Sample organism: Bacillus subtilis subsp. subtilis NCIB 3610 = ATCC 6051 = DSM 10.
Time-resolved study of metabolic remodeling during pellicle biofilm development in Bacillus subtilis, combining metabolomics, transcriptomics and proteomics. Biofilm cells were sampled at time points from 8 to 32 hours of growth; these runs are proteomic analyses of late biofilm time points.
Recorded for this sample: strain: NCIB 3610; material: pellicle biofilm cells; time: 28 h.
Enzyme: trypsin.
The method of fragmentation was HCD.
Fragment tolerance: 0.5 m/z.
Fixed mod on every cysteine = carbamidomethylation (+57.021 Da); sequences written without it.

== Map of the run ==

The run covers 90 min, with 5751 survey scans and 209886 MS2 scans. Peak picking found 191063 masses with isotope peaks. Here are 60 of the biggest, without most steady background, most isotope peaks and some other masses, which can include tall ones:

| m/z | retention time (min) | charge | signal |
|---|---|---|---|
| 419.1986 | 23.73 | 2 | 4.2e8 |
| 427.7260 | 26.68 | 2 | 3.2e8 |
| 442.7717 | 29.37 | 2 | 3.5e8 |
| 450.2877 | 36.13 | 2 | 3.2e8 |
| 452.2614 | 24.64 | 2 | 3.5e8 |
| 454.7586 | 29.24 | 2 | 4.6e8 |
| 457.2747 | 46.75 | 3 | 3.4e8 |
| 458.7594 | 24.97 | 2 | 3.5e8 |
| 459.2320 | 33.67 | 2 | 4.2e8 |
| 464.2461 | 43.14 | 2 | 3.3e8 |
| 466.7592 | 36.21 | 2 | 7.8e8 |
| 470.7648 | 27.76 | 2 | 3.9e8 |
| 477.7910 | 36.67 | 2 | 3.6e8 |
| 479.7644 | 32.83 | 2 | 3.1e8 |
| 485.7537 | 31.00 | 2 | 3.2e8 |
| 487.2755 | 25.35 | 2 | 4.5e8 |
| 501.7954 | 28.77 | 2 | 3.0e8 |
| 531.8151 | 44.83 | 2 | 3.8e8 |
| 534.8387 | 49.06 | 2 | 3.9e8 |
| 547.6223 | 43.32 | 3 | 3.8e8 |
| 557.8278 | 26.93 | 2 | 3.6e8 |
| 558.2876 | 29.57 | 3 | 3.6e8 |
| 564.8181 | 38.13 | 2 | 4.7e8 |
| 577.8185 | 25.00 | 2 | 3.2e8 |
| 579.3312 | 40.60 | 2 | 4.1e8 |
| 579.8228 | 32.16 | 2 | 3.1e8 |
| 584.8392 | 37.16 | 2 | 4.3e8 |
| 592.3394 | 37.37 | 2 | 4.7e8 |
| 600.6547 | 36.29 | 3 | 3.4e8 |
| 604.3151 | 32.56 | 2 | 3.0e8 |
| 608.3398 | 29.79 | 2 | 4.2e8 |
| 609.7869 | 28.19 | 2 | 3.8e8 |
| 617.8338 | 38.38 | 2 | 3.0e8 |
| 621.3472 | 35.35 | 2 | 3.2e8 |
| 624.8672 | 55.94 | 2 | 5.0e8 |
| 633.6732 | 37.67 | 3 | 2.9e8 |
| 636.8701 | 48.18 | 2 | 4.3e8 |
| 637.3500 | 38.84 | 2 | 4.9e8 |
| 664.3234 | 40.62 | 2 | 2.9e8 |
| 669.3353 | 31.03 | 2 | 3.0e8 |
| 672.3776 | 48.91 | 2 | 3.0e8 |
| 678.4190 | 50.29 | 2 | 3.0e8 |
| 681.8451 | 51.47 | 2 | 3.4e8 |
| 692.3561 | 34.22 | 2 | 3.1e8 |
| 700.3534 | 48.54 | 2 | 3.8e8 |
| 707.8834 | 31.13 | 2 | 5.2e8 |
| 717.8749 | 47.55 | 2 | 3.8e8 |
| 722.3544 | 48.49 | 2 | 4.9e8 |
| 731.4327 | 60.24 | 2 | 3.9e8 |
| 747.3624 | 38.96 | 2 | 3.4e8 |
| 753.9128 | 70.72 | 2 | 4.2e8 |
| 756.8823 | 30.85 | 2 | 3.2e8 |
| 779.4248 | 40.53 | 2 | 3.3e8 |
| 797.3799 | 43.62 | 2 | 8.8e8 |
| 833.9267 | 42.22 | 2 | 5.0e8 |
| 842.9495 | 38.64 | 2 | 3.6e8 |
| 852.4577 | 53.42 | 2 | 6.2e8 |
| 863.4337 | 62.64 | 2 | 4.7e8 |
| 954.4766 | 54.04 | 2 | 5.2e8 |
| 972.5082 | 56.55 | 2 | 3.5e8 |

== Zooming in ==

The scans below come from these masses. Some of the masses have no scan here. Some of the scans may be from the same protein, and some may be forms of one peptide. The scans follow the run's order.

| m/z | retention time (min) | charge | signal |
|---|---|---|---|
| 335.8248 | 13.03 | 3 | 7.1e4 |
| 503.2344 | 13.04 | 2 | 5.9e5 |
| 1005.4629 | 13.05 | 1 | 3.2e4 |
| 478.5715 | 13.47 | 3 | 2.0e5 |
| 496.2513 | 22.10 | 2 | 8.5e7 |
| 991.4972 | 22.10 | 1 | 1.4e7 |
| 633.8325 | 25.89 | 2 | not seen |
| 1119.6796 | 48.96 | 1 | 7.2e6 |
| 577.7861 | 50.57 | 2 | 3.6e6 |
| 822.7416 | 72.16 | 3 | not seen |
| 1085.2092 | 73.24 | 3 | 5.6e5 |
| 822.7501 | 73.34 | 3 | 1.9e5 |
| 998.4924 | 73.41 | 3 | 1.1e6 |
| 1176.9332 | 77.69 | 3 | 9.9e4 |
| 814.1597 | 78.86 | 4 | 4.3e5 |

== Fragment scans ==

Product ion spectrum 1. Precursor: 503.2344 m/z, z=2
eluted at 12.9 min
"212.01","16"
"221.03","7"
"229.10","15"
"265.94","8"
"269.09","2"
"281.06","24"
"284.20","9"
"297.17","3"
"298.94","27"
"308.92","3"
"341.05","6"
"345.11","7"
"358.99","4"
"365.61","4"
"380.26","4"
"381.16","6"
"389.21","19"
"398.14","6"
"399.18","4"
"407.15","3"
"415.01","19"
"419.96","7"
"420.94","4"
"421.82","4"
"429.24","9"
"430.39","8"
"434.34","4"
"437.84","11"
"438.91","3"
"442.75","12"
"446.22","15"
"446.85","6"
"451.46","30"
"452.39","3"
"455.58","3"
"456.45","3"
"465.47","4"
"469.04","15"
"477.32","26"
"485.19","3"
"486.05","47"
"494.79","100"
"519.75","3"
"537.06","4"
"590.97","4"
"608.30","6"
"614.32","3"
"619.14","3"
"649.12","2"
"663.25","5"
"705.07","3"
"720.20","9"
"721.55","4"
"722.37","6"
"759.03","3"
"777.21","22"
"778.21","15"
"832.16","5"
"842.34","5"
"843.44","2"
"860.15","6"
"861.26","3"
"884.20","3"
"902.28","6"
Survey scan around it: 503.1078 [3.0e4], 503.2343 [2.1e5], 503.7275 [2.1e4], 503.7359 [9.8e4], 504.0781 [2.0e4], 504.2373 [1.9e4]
Top candidate: NNGGGHANHK
Reliability: 99%
Peak identities:
- 777.21: y8
- 389.21: y8^2
- 212.01: b2-NH3
- 446.22: y9^2
- 469.04: y4
- 229.10: b2
- 720.20: y7
- 284.20: y2
- 608.30: b7
- 398.14: y3
- 381.16: y3-NH3
- 663.25: y6
- 537.06: b6
- 705.07: b8-NH3

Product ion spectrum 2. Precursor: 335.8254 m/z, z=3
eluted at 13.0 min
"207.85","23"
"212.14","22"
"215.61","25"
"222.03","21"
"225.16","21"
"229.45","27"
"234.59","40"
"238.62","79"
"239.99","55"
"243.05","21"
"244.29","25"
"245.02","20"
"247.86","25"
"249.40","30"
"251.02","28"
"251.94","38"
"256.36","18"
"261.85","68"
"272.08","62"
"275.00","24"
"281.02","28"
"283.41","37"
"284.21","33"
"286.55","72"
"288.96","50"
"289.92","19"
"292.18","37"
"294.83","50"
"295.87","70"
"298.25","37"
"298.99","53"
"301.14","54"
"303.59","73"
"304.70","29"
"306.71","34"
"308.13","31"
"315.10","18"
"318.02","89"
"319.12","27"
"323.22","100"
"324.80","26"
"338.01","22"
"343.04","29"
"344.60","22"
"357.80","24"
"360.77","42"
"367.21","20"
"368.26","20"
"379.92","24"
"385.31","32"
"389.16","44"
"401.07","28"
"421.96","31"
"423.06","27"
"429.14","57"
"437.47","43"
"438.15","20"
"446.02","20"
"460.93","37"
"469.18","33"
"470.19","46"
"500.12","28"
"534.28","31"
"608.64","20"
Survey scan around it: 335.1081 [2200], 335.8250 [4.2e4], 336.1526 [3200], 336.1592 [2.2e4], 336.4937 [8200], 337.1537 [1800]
Top candidate: NNGGGHANHK
Reliability: 99%
Peak identities:
- 303.59: y5^2
- 389.16: y8^2
- 360.77: y7^2
- 469.18: y4
- 343.04: b4

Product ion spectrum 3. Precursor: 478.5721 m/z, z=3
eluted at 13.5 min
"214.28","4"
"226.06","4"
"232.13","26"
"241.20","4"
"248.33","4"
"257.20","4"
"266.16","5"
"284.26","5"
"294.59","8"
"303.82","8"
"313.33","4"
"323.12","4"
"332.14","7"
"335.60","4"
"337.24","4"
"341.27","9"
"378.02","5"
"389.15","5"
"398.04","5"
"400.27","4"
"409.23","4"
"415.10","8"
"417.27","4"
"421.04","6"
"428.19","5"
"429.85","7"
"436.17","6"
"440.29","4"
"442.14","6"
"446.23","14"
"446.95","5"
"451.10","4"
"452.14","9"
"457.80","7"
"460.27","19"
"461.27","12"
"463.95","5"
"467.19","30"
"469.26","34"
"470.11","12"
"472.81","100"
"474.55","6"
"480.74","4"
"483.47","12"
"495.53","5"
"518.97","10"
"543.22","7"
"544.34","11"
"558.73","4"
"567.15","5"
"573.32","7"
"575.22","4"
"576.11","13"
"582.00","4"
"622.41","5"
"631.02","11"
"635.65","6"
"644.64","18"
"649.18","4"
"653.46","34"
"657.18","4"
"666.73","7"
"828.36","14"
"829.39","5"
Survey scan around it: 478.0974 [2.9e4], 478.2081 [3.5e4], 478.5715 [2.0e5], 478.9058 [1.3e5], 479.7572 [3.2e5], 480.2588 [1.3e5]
Relative to scan 1, the neutral mass is about 428.24 Da heavier. Recurring here: scan 1's y2, y3, y4 and y9^2. Moved by the same mass: scan 1's b2 to 657.18 (b6 here).
Top candidate: TAVRN(+0.98)NGGGHANHK
Reliability: 65%
Alternative assignments: TAVRNN(+0.98)GGGHANHK, 35%
The fragments leave the site open.
Peak identities for the leading candidate:
- 472.81: p-H2O^3
- 469.26: y4
- 644.64: b13^2
- 828.36: b9
- 446.23: y9^2
- 576.11: b12^2
- 483.47: b10^2
- 470.11: y4 13C
- 518.97: b11^2
- 452.14: y4-NH3
- 543.22: b5
- 284.26: y2
- 829.39: b9 13C
- 398.04: y3
- 428.19: b4
- 657.18: b6

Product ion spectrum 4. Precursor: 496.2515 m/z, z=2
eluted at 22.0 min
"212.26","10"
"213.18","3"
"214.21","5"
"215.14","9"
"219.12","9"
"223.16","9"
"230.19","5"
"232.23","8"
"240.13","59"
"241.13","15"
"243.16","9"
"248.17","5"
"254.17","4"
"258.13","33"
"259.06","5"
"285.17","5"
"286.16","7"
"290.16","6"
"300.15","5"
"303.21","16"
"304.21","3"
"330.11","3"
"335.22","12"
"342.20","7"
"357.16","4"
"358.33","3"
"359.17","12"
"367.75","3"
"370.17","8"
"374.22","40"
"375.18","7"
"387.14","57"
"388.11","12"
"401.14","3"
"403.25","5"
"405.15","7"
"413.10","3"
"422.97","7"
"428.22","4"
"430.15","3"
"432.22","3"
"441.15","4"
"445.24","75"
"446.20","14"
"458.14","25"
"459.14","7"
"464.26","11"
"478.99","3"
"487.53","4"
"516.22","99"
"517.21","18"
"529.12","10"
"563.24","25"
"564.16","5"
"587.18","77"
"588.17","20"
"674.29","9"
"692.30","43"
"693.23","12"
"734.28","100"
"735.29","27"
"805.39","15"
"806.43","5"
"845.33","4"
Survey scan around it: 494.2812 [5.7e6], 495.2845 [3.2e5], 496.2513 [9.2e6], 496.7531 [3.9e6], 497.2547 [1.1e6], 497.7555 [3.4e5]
Top candidate: EQFAAAAAGR
Reliability: 99%
Peak identities:
- 734.28: y8
- 516.22: y6
- 587.18: y7
- 445.24: y5
- 240.13: b2-H2O
- 387.14: b3-H2O
- 374.22: y4
- 258.13: b2
- 735.29: y8 13C
- 458.14: b4-H2O
- 588.17: y7 13C
- 517.21: y6 13C
- 303.21: y3
- 446.20: y5 13C
- 215.14: y2-NH3
- 223.16: y5^2
- 232.23: y2
- 375.18: y4 13C
- 405.15: b3
- 286.16: y3-NH3
- 285.17: y3-H2O
- 230.19: a2
- 845.33: y9-NH3
- 357.16: y4-NH3
- 428.22: y5-NH3
- 367.75: y8^2

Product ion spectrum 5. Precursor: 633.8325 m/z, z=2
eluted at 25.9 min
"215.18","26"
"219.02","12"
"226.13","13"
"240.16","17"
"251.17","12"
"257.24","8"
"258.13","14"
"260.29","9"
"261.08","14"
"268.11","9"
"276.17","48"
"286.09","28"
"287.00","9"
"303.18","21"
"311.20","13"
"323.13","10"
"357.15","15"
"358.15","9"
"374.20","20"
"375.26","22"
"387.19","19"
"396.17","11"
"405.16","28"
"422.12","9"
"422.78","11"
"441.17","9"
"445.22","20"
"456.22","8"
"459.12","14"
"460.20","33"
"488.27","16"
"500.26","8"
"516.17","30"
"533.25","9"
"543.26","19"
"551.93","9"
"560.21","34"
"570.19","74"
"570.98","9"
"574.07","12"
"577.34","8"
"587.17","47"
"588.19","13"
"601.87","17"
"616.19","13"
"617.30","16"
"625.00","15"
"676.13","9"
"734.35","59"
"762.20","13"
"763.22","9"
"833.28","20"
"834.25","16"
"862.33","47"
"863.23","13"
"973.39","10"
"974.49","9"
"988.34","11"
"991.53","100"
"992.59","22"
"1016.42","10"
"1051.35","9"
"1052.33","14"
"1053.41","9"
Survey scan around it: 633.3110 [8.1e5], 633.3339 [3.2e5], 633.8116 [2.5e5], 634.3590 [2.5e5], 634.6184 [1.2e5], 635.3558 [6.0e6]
Relative to scan 4, the neutral mass is about 275.16 Da heavier. The peaks in common include that scan's y3, y4, y5, y7 and y8. Moved by the same mass: scan 4's b2 to 533.25 (b4 here).
Top candidate: FKEQFAAAAAGR
Reliability: 99%
Peak identities:
- 991.53: y10
- 734.35: y8
- 276.17: b2
- 587.17: y7
- 862.33: y9
- 560.21: y11^2
- 516.17: b4-NH3 or y6
- 286.09: y3-NH3
- 405.16: b3
- 992.59: y10 13C
- 303.18: y3
- 374.20: y4
- 445.22: y5
- 387.19: b3-H2O
- 357.15: y4-NH3
- 625.00: p-H2O^2
- 258.13: b2-H2O
- 588.19: y7 13C
- 863.23: y9 13C
- 533.25: b4

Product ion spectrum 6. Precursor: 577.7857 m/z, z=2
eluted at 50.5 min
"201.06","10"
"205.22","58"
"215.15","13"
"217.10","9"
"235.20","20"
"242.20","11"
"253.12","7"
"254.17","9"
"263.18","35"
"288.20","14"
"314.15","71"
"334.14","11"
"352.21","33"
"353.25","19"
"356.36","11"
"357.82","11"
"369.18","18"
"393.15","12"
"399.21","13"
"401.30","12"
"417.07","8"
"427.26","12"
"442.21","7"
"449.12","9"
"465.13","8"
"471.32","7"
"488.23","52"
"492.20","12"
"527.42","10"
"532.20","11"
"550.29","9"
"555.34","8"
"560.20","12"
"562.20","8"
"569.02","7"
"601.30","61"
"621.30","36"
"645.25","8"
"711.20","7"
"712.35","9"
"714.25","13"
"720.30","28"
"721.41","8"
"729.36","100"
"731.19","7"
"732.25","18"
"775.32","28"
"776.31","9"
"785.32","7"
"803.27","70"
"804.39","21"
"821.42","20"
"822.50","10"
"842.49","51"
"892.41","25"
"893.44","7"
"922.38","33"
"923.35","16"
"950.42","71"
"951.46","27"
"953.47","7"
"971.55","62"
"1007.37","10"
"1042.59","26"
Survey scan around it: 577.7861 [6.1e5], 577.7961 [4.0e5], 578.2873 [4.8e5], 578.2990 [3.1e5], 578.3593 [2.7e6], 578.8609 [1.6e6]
Top candidate: RPDYISAFW
Reliability: 99%
Peak identities:
- 950.42: b8
- 803.27: b7
- 205.22: y1
- 352.21: y2
- 951.46: b8 13C
- 804.39: b7 13C
- 732.25: b6
- 369.18: b3
- 714.25: b6-H2O
- 492.20: y4-H2O
- 532.20: b4
- 334.14: y2-H2O
- 254.17: b2
- 645.25: b5
- 569.02: p-H2O^2
- 785.32: b7-H2O

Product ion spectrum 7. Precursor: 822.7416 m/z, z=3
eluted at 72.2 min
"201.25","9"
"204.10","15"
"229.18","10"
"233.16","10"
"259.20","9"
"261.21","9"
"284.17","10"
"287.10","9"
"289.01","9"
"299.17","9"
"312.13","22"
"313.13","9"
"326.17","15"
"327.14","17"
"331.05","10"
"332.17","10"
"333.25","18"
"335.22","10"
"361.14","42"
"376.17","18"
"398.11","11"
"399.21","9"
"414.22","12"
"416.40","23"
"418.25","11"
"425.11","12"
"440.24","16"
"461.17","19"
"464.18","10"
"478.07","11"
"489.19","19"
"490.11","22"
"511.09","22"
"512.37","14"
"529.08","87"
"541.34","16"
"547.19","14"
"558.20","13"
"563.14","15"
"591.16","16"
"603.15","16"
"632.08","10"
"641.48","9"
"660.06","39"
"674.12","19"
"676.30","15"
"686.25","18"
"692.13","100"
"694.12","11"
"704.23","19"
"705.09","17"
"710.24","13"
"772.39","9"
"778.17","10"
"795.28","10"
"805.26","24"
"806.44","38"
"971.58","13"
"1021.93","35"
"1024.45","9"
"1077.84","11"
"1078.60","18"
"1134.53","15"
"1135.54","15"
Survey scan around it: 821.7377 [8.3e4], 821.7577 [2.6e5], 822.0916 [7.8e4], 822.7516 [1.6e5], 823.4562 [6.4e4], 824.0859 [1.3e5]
Top candidate: TPILGLDVWEHAYYLNYQ(+0.98)NR
Reliability: 20%
Alternative assignments: TPILGLDVWEHAYYLN(+0.98)YQNR, 5%; TPILGLDVWEHAYYLNYQN(+0.98)R, 5%
The fragments leave the site open.
Peak identities for the leading candidate:
- 1021.93: y16^2
- 312.13: b3
- 1134.53: y8
- 563.14: b10^2 or y4-H2O
- 710.24: b7
- 971.58: y7
- 425.11: b4
- 418.25: y3
- 284.17: a3
- 289.01: y2

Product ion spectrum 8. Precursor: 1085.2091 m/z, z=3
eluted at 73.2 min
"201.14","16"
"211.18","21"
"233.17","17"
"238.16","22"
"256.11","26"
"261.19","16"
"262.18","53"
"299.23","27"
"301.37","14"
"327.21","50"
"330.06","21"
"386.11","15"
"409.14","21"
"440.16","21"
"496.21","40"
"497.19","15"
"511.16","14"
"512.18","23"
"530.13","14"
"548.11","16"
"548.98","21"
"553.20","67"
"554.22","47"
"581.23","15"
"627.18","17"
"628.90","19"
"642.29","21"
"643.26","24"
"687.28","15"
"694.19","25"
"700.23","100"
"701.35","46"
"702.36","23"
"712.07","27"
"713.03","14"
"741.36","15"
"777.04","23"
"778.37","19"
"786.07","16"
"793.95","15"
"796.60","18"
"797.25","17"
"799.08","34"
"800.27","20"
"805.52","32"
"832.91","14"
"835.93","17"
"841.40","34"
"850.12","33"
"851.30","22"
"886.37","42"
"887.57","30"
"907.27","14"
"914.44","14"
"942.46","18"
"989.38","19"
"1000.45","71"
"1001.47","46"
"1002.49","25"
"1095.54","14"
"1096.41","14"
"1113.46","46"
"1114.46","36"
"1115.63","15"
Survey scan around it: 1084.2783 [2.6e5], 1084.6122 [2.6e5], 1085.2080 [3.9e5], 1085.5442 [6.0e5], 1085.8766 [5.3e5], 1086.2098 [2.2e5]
Top candidate: LFWTLLSPNGGGEPTGALAEEINSVFGSFDK
Reliability: 90%
Peak identities:
- 700.23: y6
- 1000.45: y9
- 553.20: y5
- 262.18: y2
- 1001.47: y9 13C
- 1113.46: y10
- 701.35: y6 13C
- 886.37: y8
- 496.21: y4
- 1114.46: y10 13C
- 850.12: b17^2
- 643.26: b5-H2O
- 777.04: b15-H2O^2
- 409.14: y3
- 778.37: y14^2
- 942.46: b19^2
- 233.17: a2
- 786.07: b15^2
- 261.19: b2
- 497.19: y4 13C
- 1095.54: y10-H2O

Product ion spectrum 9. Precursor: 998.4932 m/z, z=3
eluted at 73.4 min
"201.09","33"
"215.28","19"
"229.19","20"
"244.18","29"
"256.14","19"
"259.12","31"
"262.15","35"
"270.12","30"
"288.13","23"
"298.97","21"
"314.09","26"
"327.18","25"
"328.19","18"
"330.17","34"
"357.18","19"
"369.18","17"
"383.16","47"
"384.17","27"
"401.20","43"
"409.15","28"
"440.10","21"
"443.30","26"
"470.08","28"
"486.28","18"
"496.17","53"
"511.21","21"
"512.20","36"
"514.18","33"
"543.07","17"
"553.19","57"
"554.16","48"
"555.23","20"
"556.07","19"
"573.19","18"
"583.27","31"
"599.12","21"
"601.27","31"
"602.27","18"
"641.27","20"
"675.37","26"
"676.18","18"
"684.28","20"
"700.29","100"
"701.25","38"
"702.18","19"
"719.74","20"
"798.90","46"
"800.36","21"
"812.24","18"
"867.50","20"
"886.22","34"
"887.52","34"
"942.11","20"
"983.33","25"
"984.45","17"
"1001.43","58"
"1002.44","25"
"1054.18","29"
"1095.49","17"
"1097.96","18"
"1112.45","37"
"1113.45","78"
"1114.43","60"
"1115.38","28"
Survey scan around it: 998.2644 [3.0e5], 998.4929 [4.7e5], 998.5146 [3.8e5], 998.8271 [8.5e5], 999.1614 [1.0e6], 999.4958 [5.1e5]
Compared with scan 8, this peptide measures about 260.15 Da lighter. Shared peaks include that scan's y2, y3, y4, y5, y6, y8 and y10. Shifted by that mass, divided by the ion's charge: that scan's b17^2 to 719.74 (b15^2 here).
Top candidate: WTLLSPNGGGEPTGALAEEINSVFGSFDK
Reliability: 99%
Peak identities:
- 700.29: y6
- 1113.45: y10
- 1114.43: y10 13C
- 553.19: y5
- 496.17: y4
- 383.16: b3-H2O
- 401.20: b3
- 701.25: y6 13C
- 1112.45: b11
- 262.15: y2
- 886.22: y8
- 514.18: b4
- 583.27: b5-H2O
- 601.27: b5
- 270.12: b2-H2O
- 409.15: y3
- 675.37: b14-H2O^2
- 983.33: b10 or y9-NH3
- 288.13: b2
- 684.28: b14^2
- 867.50: b18-H2O^2
- 719.74: b15^2
- 1097.96: b22^2
- 812.24: b7 or b17^2
- 486.28: a4
- 1095.49: b11-NH3 or y10-H2O

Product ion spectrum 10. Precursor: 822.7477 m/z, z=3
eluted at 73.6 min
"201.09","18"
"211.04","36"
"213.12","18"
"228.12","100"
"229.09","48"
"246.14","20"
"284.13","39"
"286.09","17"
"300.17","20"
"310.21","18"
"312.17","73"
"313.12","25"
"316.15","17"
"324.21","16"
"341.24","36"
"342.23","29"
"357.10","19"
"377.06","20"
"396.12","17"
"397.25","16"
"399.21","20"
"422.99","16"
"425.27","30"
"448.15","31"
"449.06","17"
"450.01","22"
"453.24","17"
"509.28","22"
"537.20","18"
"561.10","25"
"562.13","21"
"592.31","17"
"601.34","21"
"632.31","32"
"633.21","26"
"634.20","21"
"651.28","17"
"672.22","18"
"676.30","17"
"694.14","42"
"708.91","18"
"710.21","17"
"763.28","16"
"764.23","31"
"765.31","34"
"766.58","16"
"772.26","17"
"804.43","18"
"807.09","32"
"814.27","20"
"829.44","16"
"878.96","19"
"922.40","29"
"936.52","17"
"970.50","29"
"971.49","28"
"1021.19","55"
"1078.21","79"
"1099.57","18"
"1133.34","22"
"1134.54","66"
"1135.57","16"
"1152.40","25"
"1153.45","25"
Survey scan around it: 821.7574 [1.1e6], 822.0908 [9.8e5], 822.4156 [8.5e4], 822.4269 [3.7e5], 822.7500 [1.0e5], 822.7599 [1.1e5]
Top candidate: unidentified

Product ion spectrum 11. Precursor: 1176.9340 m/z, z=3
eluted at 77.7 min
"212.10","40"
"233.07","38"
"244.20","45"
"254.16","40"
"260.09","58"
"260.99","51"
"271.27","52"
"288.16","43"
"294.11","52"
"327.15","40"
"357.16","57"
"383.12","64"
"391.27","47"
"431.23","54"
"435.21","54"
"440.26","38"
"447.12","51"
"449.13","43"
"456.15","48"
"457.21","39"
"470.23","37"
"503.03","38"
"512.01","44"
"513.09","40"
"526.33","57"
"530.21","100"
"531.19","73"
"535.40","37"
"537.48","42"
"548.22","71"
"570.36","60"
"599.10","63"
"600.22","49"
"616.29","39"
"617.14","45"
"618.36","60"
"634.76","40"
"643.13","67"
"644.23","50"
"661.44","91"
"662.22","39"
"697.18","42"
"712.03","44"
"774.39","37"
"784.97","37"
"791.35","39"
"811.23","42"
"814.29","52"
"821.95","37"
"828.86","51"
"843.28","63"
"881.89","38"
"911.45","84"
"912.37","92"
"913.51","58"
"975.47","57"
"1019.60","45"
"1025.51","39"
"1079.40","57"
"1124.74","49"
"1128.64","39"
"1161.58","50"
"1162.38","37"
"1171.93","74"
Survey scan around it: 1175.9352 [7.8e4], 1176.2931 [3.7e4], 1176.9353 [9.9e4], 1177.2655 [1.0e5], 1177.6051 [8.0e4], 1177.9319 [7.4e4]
Compared with scan 8, this peptide measures about 275.17 Da heavier. Shifted by that mass: that scan's y2 to 537.48 (y4 here), y6 to 975.47 (y8 here), y8 to 1161.58 (y10 here).
Top candidate: LFWTLLSPNGGGEPTGALAEEINSVFGSFDKFK
Reliability: 90%
Peak identities:
- 661.44: b5
- 1171.93: y22^2
- 548.22: b4
- 1079.40: y20^2
- 975.47: y8
- 294.11: y2
- 447.12: b3
- 1161.58: y10
- 537.48: y4
- 233.07: a2
- 1162.38: y10 13C
- 774.39: b6

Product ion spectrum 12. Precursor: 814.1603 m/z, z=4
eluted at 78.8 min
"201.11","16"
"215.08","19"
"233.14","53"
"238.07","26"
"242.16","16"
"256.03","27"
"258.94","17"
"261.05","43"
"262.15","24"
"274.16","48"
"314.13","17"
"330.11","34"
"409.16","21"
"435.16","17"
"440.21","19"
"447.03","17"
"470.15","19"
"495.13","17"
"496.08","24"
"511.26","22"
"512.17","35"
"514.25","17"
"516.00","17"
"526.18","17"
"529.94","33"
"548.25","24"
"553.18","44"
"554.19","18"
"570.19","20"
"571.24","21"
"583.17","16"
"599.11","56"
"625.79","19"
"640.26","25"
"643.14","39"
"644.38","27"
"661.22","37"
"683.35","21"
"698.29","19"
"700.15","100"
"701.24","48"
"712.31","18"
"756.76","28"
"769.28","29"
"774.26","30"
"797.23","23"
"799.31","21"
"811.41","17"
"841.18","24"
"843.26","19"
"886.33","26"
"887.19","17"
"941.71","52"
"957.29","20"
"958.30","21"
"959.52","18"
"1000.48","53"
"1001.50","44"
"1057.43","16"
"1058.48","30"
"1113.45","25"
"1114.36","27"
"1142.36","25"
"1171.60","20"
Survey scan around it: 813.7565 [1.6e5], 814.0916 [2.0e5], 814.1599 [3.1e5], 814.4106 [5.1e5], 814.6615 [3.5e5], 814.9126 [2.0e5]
Same neutral mass as scan 8, in a different charge state, but 6 min later. The peaks in common include that scan's b2, y3, y4, y5, y6, y8, y9 and y10.
Top candidate: LFWTLLSPNGGGEPTGALAEEINSVFGSFDK
Reliability: 99%
Peak identities:
- 700.15: y6
- 1000.48: y9
- 233.14: a2
- 941.71: y18^2 or b19^2
- 701.24: y6 13C
- 553.18: y5
- 261.05: b2
- 661.22: b5
- 774.26: b6
- 886.33: y8
- 1113.45: y10
- 548.25: b4
- 496.08: y4
- 409.16: y3
- 799.31: y7
- 958.30: b8
- 554.19: y5 13C
- 887.19: y8 13C
- 447.03: b3

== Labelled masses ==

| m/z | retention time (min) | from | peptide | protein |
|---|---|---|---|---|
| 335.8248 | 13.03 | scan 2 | NNGGGHANHK | sodA |
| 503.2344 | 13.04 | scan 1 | NNGGGHANHK | sodA |
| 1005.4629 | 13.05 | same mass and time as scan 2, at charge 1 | NNGGGHANHK | sodA |
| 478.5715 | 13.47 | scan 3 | TAVRN(+0.98)NGGGHANHK (site uncertain) | sodA |
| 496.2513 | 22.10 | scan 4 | EQFAAAAAGR | sodA |
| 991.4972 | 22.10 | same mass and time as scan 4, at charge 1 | EQFAAAAAGR | sodA |
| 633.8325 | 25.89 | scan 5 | FKEQFAAAAAGR | sodA |
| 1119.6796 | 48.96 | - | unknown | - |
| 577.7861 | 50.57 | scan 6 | RPDYISAFW | sodA |
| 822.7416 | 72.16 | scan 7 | TPILGLDVWEHAYYLNYQ(+0.98)NR (only a guess) | sodA, if the peptide is right |
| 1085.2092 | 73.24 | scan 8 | LFWTLLSPNGGGEPTGALAEEINSVFGSFDK | sodA |
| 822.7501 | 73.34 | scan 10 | unknown | - |
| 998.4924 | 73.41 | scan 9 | WTLLSPNGGGEPTGALAEEINSVFGSFDK | sodA |
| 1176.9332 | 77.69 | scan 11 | LFWTLLSPNGGGEPTGALAEEINSVFGSFDKFK | sodA |
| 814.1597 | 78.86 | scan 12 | LFWTLLSPNGGGEPTGALAEEINSVFGSFDK | sodA |

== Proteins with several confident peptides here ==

- Scans 1, 2, 3, 4, 5, 6, 8, 9, 11 and 12: 8 peptides of Superoxide dismutase [Mn] (sodA, P54375). These scans cover residues 70-126 and 178-186 of its 202 residues. Scan 7 may belong here too.